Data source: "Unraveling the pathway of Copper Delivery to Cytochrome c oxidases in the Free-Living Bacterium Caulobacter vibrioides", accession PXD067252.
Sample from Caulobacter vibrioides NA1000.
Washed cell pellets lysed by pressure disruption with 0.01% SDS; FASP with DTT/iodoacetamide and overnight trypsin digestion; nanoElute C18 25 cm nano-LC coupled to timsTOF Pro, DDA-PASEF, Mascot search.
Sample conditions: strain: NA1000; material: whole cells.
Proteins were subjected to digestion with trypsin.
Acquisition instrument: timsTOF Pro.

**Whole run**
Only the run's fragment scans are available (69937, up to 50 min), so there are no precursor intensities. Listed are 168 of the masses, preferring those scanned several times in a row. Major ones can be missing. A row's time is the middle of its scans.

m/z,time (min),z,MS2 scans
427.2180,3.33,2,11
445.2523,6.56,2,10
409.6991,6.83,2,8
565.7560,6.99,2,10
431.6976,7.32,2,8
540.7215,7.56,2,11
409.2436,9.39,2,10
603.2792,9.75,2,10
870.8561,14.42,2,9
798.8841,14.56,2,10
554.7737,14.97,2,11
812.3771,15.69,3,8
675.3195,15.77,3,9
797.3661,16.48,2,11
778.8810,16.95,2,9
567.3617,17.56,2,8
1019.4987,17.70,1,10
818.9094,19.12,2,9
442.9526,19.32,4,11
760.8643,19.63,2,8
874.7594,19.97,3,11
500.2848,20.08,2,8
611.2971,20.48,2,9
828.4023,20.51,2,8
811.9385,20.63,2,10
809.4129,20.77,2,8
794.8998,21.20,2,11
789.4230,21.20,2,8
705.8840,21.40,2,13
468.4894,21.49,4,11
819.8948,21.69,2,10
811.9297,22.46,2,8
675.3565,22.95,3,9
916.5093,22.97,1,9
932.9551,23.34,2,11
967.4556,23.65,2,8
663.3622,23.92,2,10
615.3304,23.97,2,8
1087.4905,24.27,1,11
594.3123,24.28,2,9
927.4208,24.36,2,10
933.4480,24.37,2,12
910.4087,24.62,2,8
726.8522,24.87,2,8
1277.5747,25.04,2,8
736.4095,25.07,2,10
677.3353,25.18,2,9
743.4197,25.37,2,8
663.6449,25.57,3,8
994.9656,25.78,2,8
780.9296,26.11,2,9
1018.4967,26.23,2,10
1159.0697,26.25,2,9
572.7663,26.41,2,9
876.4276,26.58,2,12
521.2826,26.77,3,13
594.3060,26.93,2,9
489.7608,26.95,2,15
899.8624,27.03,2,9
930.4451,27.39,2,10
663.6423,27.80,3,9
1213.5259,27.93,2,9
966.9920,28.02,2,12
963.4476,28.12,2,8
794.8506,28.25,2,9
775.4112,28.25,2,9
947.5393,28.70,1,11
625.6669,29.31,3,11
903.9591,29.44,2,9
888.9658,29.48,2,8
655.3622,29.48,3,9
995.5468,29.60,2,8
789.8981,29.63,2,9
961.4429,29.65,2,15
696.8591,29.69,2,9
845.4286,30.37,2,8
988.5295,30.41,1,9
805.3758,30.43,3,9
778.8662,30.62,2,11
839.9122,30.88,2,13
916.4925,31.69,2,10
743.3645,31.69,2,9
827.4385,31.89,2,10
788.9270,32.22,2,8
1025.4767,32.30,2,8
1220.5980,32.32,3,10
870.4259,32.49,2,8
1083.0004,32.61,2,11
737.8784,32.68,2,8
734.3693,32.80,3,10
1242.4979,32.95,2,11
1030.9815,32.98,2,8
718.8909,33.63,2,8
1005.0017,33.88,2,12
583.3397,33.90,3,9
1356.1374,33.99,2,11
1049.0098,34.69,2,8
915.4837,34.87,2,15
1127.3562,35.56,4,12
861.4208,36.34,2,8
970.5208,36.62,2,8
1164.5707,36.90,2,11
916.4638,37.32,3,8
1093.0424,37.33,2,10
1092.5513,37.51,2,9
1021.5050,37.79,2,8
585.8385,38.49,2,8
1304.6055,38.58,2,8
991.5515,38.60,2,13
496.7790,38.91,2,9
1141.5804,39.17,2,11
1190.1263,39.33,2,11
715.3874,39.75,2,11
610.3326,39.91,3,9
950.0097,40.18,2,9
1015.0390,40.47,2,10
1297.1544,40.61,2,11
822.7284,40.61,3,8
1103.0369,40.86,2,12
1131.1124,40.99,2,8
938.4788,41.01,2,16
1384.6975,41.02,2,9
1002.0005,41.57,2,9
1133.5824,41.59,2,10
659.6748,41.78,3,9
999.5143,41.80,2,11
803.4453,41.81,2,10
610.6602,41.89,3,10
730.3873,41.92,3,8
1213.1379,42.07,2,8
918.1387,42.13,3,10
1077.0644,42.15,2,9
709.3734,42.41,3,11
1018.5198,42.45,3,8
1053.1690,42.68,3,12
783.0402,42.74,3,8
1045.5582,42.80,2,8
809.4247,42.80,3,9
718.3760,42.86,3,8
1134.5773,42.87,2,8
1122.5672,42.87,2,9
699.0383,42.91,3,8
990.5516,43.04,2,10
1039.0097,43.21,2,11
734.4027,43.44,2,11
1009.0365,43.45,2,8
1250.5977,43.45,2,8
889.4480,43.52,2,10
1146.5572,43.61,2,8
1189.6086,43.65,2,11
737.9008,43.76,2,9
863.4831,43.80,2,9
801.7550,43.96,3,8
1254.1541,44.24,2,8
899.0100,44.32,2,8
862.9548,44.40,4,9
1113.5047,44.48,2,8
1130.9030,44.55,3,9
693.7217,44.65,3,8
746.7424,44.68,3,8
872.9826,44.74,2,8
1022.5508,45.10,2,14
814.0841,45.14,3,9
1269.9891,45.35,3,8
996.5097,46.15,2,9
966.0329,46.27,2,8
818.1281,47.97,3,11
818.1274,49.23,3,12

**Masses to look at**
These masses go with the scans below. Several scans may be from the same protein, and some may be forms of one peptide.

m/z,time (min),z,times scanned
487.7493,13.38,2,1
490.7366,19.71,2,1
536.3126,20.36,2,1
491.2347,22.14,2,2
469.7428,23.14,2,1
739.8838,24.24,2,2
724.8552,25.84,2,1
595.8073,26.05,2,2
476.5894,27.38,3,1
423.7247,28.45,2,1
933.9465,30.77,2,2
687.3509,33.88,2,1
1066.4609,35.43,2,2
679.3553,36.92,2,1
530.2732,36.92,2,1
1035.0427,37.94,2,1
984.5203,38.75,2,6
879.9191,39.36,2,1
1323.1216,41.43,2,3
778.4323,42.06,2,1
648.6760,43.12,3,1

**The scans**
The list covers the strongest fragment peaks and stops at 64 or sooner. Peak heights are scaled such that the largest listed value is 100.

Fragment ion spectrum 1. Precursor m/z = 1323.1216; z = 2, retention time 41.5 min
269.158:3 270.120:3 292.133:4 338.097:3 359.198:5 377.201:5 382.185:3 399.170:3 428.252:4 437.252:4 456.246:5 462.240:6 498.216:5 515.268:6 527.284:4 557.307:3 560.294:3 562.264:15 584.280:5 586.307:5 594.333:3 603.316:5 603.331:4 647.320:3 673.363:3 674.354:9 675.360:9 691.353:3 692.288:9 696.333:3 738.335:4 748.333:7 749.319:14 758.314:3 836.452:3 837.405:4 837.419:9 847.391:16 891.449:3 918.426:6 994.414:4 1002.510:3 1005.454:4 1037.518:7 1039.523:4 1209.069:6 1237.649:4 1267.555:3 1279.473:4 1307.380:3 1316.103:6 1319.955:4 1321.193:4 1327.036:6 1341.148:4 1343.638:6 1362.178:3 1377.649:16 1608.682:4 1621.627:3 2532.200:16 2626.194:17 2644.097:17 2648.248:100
Top hit: no confident match

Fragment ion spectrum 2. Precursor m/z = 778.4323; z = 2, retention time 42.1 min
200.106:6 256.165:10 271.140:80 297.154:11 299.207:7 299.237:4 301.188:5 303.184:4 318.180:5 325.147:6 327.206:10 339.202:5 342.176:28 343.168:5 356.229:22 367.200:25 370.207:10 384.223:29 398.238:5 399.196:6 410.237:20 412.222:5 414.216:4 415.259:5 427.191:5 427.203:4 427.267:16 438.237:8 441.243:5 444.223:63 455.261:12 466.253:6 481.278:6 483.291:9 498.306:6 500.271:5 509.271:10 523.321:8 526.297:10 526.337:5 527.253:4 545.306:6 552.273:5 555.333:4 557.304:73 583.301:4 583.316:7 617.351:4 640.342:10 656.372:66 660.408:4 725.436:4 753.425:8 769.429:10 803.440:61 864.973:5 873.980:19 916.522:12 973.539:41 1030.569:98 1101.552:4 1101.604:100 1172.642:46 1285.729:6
Top hit: IAAAQASLAQKAGEAR
Match probability: 90%
Peaks accounted for:
- y10, 1030.57
- y11, 1101.60
- b3, 256.17
- b4, 327.21
- b5, 455.26
- b6, 526.30
- y4-18, 414.22
- b5-17, 438.24
- b6-17, 509.27
- a4, 299.21
- a5, 427.27
- a6, 498.31
- prec-18^2, 769.43
- AAQ internal, 271.14
- AAAQ internal, 342.18

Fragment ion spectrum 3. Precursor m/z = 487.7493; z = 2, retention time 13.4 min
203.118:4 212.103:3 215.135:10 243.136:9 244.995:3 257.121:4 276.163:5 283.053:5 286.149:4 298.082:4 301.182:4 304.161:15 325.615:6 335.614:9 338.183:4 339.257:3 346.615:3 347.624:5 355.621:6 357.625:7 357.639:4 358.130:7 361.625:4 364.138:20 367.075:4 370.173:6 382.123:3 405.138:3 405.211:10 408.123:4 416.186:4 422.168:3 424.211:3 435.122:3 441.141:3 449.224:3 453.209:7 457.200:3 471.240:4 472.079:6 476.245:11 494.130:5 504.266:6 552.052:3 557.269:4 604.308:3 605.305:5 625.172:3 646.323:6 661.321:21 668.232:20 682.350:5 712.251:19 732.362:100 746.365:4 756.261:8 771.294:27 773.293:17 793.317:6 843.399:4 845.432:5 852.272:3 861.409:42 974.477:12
Top hit: IEAGQAETR
Match probability: 99%
Peaks accounted for:
- y2, 276.16
- y3, 405.21
- y4, 476.25
- y5, 604.31
- y6, 661.32
- y7, 732.36
- y8, 861.41
- b2, 243.14
- y8-18, 843.40
- a2, 215.14

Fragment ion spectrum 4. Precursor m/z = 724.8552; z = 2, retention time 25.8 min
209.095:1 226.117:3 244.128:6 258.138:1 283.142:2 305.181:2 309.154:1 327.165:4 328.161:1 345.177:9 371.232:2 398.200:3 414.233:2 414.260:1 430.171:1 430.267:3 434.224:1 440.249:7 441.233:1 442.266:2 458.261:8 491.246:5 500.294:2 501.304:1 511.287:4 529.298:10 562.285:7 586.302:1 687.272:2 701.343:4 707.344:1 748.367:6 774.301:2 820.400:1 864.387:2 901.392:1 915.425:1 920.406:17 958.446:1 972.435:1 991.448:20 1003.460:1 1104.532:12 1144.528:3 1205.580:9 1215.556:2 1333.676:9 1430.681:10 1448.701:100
Top hit: DKTIAGDWAGEASK
Match probability: 99%
Peaks accounted for:
- y3, 305.18
- y4, 434.22
- y5, 491.25
- y6, 562.29
- y7, 748.37
- y9, 920.41
- y10, 991.45
- y11, 1104.53
- y12, 1205.58
- y13, 1333.68
- b2, 244.13
- b3, 345.18
- b4, 458.26
- b5, 529.30
- b7, 701.34
- b11, 1144.53
- b12, 1215.56
- b2-18, 226.12
- b3-18, 327.17
- b4-18, 440.25
- b4-17, 441.23
- b5-18, 511.29
- a4, 430.27
- a5, 501.30
- prec, 1448.70
- AGDW internal, 430.17

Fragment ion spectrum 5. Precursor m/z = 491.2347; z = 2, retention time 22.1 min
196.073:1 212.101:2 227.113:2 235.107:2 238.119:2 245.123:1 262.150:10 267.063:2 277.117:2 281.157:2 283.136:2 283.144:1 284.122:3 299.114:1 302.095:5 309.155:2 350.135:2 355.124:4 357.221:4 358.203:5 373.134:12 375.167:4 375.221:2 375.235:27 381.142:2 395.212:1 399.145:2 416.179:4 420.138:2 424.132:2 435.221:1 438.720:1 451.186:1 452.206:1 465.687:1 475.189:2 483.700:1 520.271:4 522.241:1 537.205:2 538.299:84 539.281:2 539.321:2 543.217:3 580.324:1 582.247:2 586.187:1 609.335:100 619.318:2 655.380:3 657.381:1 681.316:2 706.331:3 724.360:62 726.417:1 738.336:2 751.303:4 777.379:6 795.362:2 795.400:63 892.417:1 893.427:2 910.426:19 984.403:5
Top hit: ADADAYLSR
Match probability: 99%
Peaks accounted for:
- y2, 262.15
- y3, 375.24
- y4, 538.30
- y5, 609.34
- y6, 724.36
- y7, 795.40
- y8, 910.43
- b4, 373.13
- y2-17, 245.12
- y3-18, 357.22
- y8-18, 892.42
- b4-18, 355.12
- AY internal, 235.11
- DAY internal, 350.14
- AYLS internal, 435.22

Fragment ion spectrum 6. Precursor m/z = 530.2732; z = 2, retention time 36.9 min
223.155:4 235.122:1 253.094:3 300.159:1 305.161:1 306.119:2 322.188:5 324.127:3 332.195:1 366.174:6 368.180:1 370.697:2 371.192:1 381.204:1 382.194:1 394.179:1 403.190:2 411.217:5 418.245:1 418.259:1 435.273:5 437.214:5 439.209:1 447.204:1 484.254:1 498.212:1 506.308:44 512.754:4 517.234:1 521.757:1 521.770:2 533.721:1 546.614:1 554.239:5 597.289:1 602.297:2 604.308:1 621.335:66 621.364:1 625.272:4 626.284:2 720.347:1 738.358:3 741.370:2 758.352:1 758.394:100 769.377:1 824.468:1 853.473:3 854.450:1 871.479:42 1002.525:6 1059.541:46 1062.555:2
Top hit: GMLHDALFR
Match probability: 99%
Peaks accounted for:
- y2, 322.19
- y3, 435.27
- y4, 506.31
- y5, 621.34
- y6, 758.39
- y7, 871.48
- y8, 1002.53
- b4, 439.21
- b5, 554.24
- b6, 625.27
- b7, 738.36
- y2-17, 305.16
- y3-17, 418.25
- y5-17, 604.31
- y6-17, 741.37
- y6-18^2, 370.70
- y6-17^2, 371.19
- y7-18, 853.47
- y7-17, 854.45
- b7-18, 720.35
- a4, 411.22
- prec-17^2, 521.76
- prec, 1059.54
- HD internal, 253.09
- ALF internal, 332.20
- LHDA internal, 437.21

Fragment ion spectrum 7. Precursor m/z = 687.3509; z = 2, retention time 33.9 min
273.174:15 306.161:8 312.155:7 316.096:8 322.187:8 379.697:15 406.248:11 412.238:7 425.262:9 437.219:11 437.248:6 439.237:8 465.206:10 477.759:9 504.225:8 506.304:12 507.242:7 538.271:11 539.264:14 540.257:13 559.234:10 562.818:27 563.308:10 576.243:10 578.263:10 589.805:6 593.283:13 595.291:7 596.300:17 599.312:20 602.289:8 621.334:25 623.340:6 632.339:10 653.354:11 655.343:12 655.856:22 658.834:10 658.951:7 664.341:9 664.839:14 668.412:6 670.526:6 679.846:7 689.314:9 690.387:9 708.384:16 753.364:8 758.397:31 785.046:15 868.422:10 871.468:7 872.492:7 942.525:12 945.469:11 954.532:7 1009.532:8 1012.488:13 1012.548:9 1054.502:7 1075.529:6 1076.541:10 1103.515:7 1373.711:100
Relative to scan 6, this peptide measures about 314.16 Da heavier. Recurring here: scan 6's y2, y4, y5, y6 and y7. Moved by the same mass: that scan's b4 to 753.36 (b7 here).
Top hit: GQIGM(+15.99)LHDALFR
Match probability: 99%
Peaks accounted for:
- y2, 322.19
- y4, 506.30
- y5, 621.33
- y6, 758.40
- y6^2, 379.70
- y7, 871.47
- y9, 1075.53
- y9^2, 538.27
- y11^2, 658.83
- b7, 753.36

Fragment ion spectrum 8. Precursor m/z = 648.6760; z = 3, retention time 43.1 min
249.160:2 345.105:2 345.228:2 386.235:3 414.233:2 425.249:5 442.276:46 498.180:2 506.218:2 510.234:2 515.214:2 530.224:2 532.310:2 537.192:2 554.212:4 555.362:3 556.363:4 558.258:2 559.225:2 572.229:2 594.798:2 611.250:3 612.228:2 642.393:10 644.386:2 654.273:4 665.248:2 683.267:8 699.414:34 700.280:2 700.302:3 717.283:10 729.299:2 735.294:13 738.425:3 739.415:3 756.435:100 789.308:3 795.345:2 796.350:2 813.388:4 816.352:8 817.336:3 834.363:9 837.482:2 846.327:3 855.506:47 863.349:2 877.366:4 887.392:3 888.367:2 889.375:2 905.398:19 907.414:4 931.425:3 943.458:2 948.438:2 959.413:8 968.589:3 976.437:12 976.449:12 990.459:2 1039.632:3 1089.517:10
Top hit: YLNDGGDVAAIVGGSIPLGR
Match probability: 99%
Peaks accounted for:
- y3, 345.23
- y4, 442.28
- y5, 555.36
- y6, 642.39
- y7, 699.41
- y8, 756.44
- y9, 855.51
- y10, 968.59
- y11, 1039.63
- b7, 735.29
- b8, 834.36
- b9, 905.40
- b10, 976.44
- b11, 1089.52
- y4-17, 425.25
- y8-18, 738.43
- y8-17, 739.42
- b7-18, 717.28
- b8-18, 816.35
- b8-17, 817.34
- b9-18, 887.39
- b9-17, 888.37
- b10-17, 959.41
- a2, 249.16
- a10, 948.44
- DGGD internal, 345.11

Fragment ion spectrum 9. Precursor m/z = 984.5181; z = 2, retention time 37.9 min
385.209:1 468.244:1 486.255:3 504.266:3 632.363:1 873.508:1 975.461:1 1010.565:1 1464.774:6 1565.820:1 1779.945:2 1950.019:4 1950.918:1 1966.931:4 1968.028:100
Top hit: TSTLTPDEIHQLGLDTVK
Match probability: 90%
Peaks accounted for:
- y6, 632.36
- y8, 873.51
- y9, 1010.57
- y13, 1464.77
- y14, 1565.82
- y16, 1779.95
- b5, 504.27
- b4-18, 385.21
- b5-18, 486.26
- prec, 1968.03

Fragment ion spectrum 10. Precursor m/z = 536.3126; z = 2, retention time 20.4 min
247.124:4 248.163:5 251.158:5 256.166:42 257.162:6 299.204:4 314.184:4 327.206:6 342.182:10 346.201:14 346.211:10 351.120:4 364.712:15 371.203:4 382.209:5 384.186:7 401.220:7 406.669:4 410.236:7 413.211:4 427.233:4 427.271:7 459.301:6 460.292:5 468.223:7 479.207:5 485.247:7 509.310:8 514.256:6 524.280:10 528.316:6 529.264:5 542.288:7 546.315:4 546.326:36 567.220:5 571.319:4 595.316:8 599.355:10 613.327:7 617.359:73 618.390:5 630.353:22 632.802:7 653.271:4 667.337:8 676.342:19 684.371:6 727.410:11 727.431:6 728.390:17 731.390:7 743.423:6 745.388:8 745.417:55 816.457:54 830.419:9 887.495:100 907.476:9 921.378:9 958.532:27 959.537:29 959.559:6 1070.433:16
Relative to scan 2, this peptide measures about 484.24 Da lighter. Shared peaks include scan 2's b3 and b4. Moved by the same mass: scan 2's y10 to 546.33 (y5 here), y11 to 617.36 (y6 here).
Top hit: IAAAQASLAQK
Match probability: 99%
Peaks accounted for:
- y3, 346.21
- y4, 459.30
- y5, 546.33
- y6, 617.36
- y7, 745.42
- y8, 816.46
- y9, 887.50
- y10, 958.53
- b3, 256.17
- b4, 327.21
- b7, 613.33
- y2-18, 257.16
- y5-18, 528.32
- y6-18, 599.36
- y7-18, 727.41
- y7-17, 728.39
- b7-18, 595.32
- y10 iso1, 959.54

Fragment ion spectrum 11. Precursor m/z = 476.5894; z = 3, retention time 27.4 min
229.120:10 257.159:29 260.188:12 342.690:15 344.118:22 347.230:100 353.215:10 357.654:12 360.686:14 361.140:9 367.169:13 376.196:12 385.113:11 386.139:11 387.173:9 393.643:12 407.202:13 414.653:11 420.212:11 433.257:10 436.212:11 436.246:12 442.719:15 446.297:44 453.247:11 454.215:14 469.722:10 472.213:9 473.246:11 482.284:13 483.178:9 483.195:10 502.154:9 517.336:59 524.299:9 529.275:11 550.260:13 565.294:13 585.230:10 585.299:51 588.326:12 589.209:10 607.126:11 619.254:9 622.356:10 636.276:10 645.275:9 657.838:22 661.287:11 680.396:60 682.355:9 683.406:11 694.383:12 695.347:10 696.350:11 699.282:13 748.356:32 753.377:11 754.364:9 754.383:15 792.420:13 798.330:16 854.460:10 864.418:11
Top hit: LKNGGDYYAVSLK
Match probability: 99%
Peaks accounted for:
- y3, 347.23
- y4, 446.30
- y5, 517.34
- y6, 680.40
- y12^2, 657.84
- b6, 585.30
- b7, 748.36
- b5-17, 453.25
- NGGD internal, 344.12

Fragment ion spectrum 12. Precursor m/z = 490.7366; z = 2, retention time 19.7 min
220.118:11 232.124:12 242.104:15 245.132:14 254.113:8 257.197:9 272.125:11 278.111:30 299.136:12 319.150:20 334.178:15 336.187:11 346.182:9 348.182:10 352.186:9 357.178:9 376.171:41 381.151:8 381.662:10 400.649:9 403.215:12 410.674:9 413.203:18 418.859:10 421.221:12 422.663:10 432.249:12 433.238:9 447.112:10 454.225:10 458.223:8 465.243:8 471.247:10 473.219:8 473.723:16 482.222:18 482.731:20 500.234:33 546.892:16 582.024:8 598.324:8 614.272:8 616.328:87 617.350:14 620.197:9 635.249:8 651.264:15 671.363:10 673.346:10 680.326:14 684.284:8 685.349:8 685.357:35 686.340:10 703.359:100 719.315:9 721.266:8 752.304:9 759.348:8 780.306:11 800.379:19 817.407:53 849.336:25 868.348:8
Top hit: YNSPSLDGK
Match probability: 98%
Peaks accounted for:
- y4, 432.25
- y6, 616.33
- y7, 703.36
- y7^2, 352.19
- y8, 817.41
- b2, 278.11
- y6-18, 598.32
- y7-18, 685.35
- y7-17, 686.34
- y8-17, 800.38
- prec-17^2, 482.22
- SPS-18 internal, 254.11
- SPS internal, 272.13
- NSP internal, 299.14
- PSLD internal, 413.20

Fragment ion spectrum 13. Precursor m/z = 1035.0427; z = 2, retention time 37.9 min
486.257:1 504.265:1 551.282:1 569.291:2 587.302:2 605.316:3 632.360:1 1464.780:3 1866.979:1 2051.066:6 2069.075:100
Against scan 9, this peptide measures about 101.05 Da heavier. Shared peaks include scan 9's y6 and y13. Moved by the same mass: that scan's b5 to 605.32 (b6 here).
Top hit: TTSTLTPDEIHQLGLDTVK
Match probability: 60%
Peaks accounted for:
- y6, 632.36
- y13, 1464.78
- y17, 1866.98
- b5, 504.27
- b6, 605.32
- b5-18, 486.26
- b6-18, 587.30
- prec, 2069.08

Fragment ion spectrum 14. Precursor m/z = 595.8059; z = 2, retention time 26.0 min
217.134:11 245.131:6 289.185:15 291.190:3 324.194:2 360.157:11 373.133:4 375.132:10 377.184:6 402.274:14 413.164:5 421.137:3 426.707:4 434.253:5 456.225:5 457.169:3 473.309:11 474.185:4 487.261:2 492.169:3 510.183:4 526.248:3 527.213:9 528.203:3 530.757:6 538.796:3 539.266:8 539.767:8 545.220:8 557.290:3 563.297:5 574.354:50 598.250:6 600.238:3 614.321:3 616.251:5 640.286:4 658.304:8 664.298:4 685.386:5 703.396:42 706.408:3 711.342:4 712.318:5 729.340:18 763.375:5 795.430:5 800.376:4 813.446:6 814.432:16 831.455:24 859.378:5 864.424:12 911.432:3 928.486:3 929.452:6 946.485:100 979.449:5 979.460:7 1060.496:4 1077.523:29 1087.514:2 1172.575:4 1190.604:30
Top hit: LMDQETALAAK
Match probability: 99%
Peaks accounted for:
- y3, 289.19
- y4, 402.27
- y5, 473.31
- y6, 574.35
- y7, 703.40
- y8, 831.46
- y9, 946.49
- y10, 1077.52
- y10^2, 539.27
- b2, 245.13
- b3, 360.16
- y7-18, 685.39
- y8-18, 813.45
- y8-17, 814.43
- y9-18, 928.49
- y9-17, 929.45
- y10-17, 1060.50
- y10-17^2, 530.76
- b5-17, 600.24
- a2, 217.13
- prec, 1190.60
- DQE internal, 373.13
- MDQ internal, 375.13
- DQET internal, 474.19
- y10^2 iso1, 539.77

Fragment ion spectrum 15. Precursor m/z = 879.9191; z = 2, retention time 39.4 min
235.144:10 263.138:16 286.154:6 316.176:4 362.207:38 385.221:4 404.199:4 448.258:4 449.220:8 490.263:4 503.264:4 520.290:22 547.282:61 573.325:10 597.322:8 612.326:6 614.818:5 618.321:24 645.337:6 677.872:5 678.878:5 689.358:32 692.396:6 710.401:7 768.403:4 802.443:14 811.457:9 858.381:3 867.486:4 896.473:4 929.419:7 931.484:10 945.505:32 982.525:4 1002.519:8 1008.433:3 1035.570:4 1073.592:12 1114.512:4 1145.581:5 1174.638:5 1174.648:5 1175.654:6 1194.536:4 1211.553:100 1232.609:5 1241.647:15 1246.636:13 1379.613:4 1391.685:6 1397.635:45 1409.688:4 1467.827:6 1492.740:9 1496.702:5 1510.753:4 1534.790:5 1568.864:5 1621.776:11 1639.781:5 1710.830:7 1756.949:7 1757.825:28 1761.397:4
Top hit: YVVWPGQAC(+57.02)SYMIGK
Match probability: 99%
Peaks accounted for:
- y4, 448.26
- y7, 858.38
- y8, 929.42
- y11, 1211.55
- y12, 1397.64
- y13, 1496.70
- b2, 263.14
- b3, 362.21
- b5, 645.34
- y11-17, 1194.54
- y12-18, 1379.61
- a2, 235.14
- VVW internal, 385.22

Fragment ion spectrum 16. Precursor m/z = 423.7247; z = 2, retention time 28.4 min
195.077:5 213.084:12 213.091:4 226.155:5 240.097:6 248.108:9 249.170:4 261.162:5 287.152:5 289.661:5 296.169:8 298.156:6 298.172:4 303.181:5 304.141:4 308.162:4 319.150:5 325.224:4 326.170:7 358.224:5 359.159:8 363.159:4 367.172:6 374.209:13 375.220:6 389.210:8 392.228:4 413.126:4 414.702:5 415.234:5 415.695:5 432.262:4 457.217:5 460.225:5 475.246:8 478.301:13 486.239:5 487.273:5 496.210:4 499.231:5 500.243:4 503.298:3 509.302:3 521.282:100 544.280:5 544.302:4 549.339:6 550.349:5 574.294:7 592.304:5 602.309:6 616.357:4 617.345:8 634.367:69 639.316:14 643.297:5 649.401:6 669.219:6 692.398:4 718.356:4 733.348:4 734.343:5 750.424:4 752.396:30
Top hit: DPLFAGAR
Match probability: 90%
Peaks accounted for:
- y3, 303.18
- y4, 374.21
- y5, 521.28
- y6, 634.37
- b2, 213.08
- b3, 326.17
- b5, 544.28
- y6-17, 617.35
- b2-18, 195.08
- b3-18, 308.16
- a3, 298.17
- LF internal, 261.16

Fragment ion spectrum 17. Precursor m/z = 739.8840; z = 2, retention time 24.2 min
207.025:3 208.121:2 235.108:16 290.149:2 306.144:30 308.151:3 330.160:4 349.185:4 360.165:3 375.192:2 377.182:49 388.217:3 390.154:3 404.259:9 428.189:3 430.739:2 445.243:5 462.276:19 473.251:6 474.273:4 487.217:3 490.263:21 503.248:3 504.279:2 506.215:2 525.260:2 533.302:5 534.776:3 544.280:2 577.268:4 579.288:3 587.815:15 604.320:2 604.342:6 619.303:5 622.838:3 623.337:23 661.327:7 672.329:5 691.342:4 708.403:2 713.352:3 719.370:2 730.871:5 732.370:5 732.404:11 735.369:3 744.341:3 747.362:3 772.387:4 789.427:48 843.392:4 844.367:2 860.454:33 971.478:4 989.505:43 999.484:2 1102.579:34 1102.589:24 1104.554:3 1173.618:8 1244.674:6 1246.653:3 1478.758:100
Top hit: SFAAIEAGQAETRK
Match probability: 99%
Peaks accounted for:
- y3, 404.26
- y4, 533.30
- y5, 604.34
- y6, 732.40
- y7, 789.43
- y8, 860.45
- y8^2, 430.74
- y9, 989.51
- y10, 1102.59
- y11, 1173.62
- y12, 1244.67
- y12^2, 622.84
- b2, 235.11
- b3, 306.14
- b4, 377.18
- b5, 490.26
- b6, 619.30
- b8, 747.36
- y7-17, 772.39
- y9-18, 971.48
- b7-18, 672.33
- a4, 349.19
- a8, 719.37
- prec-18^2, 730.87
- prec, 1478.76
- FAA internal, 290.15

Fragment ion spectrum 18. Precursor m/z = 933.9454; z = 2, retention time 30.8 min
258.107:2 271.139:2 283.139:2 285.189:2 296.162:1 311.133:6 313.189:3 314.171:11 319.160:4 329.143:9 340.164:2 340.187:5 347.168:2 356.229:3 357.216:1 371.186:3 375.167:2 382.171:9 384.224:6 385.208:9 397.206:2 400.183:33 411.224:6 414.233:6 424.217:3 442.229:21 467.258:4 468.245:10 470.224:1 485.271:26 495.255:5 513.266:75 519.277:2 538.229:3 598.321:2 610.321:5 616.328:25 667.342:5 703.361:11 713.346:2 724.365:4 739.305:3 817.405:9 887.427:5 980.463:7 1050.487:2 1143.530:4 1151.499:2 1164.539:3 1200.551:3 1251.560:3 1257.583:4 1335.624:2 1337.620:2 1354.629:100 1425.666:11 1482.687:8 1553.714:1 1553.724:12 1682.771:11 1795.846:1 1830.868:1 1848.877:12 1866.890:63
Against scan 12, the neutral mass is about 886.42 Da heavier. The peaks in common include scan 12's y6, y7 and y8. Moved by the same mass: that scan's b2 to 1164.54 (b12 here).
Top hit: AIEAGAPGGYYNSPSLDGK
Match probability: 99%
Peaks accounted for:
- y3, 319.16
- y5, 519.28
- y6, 616.33
- y7, 703.36
- y8, 817.41
- y9, 980.46
- y10, 1143.53
- y11, 1200.55
- y12, 1257.58
- y13, 1354.63
- y14, 1425.67
- y15, 1482.69
- y16, 1553.72
- y17, 1682.77
- y18, 1795.85
- b3, 314.17
- b4, 385.21
- b5, 442.23
- b6, 513.27
- b7, 610.32
- b8, 667.34
- b9, 724.37
- b10, 887.43
- b11, 1050.49
- b12, 1164.54
- b13, 1251.56
- y4-18, 414.23
- y6-18, 598.32
- b3-18, 296.16
- b5-18, 424.22
- b6-18, 495.26
- a4, 357.22
- a6, 485.27
- prec, 1866.89
- EAG internal, 258.11
- GAPG internal, 283.14
- EAGA internal, 329.14
- PGGY internal, 375.17
- PSLDG internal, 470.22
- PGGYY internal, 538.23

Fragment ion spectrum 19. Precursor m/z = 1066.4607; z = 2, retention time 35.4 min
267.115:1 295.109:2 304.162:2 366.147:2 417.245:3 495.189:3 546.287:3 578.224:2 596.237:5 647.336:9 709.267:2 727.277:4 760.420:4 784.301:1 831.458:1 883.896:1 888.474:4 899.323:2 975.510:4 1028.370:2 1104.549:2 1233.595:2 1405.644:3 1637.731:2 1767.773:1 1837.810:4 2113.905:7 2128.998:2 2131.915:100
Top hit: YMAETMGDEESGAITEIER
Match probability: 99%
Peaks accounted for:
- y2, 304.16
- y3, 417.25
- y4, 546.29
- y5, 647.34
- y6, 760.42
- y7, 831.46
- y8, 888.47
- y9, 975.51
- y10, 1104.55
- y11, 1233.60
- y13, 1405.64
- y15, 1637.73
- y16^2, 883.90
- y17, 1837.81
- b2, 295.11
- b3, 366.15
- b4, 495.19
- b5, 596.24
- b6, 727.28
- b7, 784.30
- b8, 899.32
- b9, 1028.37
- b5-18, 578.22
- b6-18, 709.27
- a2, 267.12
- prec, 2131.92

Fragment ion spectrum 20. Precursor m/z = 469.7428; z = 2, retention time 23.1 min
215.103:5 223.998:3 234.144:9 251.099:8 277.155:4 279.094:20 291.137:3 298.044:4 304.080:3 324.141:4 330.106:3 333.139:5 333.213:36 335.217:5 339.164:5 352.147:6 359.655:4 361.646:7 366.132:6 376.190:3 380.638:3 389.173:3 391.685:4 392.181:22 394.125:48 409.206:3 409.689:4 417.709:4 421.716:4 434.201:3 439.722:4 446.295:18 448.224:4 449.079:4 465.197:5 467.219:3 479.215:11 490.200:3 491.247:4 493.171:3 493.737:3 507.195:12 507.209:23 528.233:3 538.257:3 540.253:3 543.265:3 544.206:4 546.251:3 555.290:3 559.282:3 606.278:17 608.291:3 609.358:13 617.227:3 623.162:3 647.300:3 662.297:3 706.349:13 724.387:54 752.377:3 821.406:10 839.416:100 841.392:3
Top hit: VDDYIVSK
Match probability: 99%
Peaks accounted for:
- y2, 234.14
- y3, 333.21
- y4, 446.30
- y5, 609.36
- y6, 724.39
- y7, 839.42
- b2, 215.10
- b5, 606.28
- y7-18, 821.41
- YI internal, 277.16
- DYI internal, 392.18
- DDY internal, 394.13
- DYIV internal, 491.25
- DDYI internal, 507.21

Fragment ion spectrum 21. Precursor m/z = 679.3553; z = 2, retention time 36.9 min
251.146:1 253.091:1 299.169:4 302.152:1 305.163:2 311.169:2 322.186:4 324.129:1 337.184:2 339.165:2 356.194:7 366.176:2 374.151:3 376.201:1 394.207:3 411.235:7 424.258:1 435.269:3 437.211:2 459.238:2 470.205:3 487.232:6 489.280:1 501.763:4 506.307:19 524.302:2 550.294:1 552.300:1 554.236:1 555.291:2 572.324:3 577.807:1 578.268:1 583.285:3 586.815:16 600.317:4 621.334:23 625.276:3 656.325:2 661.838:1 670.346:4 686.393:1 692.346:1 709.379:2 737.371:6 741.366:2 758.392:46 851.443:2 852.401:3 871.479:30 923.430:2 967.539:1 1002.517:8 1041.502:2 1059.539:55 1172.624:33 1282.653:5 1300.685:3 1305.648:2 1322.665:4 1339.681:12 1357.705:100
Relative to scan 7, this peptide measures about 15.99 Da lighter. Shared peaks include that scan's y2, y4, y5, y6 and y7. Shifted by that mass: scan 7's b7 to 737.37, y9 to 1059.54.
Top hit: GQIGMLHDALFR
Match probability: 99%
Peaks accounted for:
- y2, 322.19
- y3, 435.27
- y4, 506.31
- y5, 621.33
- y6, 758.39
- y7, 871.48
- y8, 1002.52
- y8^2, 501.76
- y9, 1059.54
- y10, 1172.62
- y10^2, 586.82
- y11, 1300.69
- b3, 299.17
- b4, 356.19
- b5, 487.23
- b6, 600.32
- b7, 737.37
- b8, 852.40
- b9, 923.43
- y2-17, 305.16
- y4-17, 489.28
- y6-17, 741.37
- y10-18^2, 577.81
- b4-17, 339.17
- b5-17, 470.21
- b6-17, 583.29
- a5, 459.24
- a6, 572.32
- a7, 709.38
- prec-18^2, 670.35
- prec, 1357.71
- HD internal, 253.09
- IGM internal, 302.15
- HDA internal, 324.13
- LHD internal, 366.18
- LHDA internal, 437.21

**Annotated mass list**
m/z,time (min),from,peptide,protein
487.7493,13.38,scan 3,IEAGQAETR,Conserved hypothetical cytosolic protein (A0A0H3C6K4)
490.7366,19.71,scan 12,YNSPSLDGK,Conserved hypothetical cytosolic protein (A0A0H3C6K4)
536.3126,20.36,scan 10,IAAAQASLAQK,Cobalt-zinc-cadmium resistance protein czcC (A0A0H3CAK6)
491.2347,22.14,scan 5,ADADAYLSR,Conserved hypothetical cytosolic protein (A0A0H3C6K4)
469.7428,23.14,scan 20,VDDYIVSK,Conserved hypothetical cytosolic protein (A0A0H3C6K4)
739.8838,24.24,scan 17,SFAAIEAGQAETRK,Conserved hypothetical cytosolic protein (A0A0H3C6K4)
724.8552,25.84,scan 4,DKTIAGDWAGEASK,Conserved hypothetical cytosolic protein (A0A0H3C6K4)
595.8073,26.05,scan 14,LMDQETALAAK,Conserved hypothetical cytosolic protein (A0A0H3C6K4)
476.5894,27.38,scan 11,LKNGGDYYAVSLK,Conserved hypothetical cytosolic protein (A0A0H3C6K4)
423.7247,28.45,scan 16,DPLFAGAR,Cobalt-zinc-cadmium resistance protein czcC (A0A0H3CAK6)
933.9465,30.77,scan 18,AIEAGAPGGYYNSPSLDGK,Conserved hypothetical cytosolic protein (A0A0H3C6K4)
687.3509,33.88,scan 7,GQIGM(+15.99)LHDALFR,Conserved hypothetical cytosolic protein (A0A0H3C6K4)
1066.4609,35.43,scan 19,YMAETMGDEESGAITEIER,Conserved hypothetical cytosolic protein (A0A0H3C6K4)
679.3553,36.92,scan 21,GQIGMLHDALFR,Conserved hypothetical cytosolic protein (A0A0H3C6K4)
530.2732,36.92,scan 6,GMLHDALFR,Conserved hypothetical cytosolic protein (A0A0H3C6K4)
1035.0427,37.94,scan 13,TTSTLTPDEIHQLGLDTVK (uncertain),"Conserved hypothetical cytosolic protein (A0A0H3C6K4), if the peptide is right"
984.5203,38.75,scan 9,TSTLTPDEIHQLGLDTVK,Conserved hypothetical cytosolic protein (A0A0H3C6K4)
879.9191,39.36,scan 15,YVVWPGQAC(+57.02)SYMIGK,Conserved hypothetical cytosolic protein (A0A0H3C6K4)
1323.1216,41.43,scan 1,unknown,-
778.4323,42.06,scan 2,IAAAQASLAQKAGEAR,Cobalt-zinc-cadmium resistance protein czcC (A0A0H3CAK6)
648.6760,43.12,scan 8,YLNDGGDVAAIVGGSIPLGR,Cobalt-zinc-cadmium resistance protein czcC (A0A0H3CAK6)

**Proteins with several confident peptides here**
- Scans 2, 8, 10 and 16: 4 peptides of Cobalt-zinc-cadmium resistance protein czcC (CCNA_02471, A0A0H3CAK6). These scans cover residues 177-184, 277-296 and 329-344 of its 421 residues.
- Scans 3, 4, 5, 6, 7, 9, 11, 12, 14, 15, 17, 18, 19, 20 and 21: 14 peptides of Conserved hypothetical cytosolic protein (CCNA_01139, A0A0H3C6K4). These scans cover residues 76-89, 164-172, 179-189, 232-245, 278-290, 294-311, 388-406, 487-498, 521-554 and 596-603 of its 607 residues. Scan 13 may belong here too.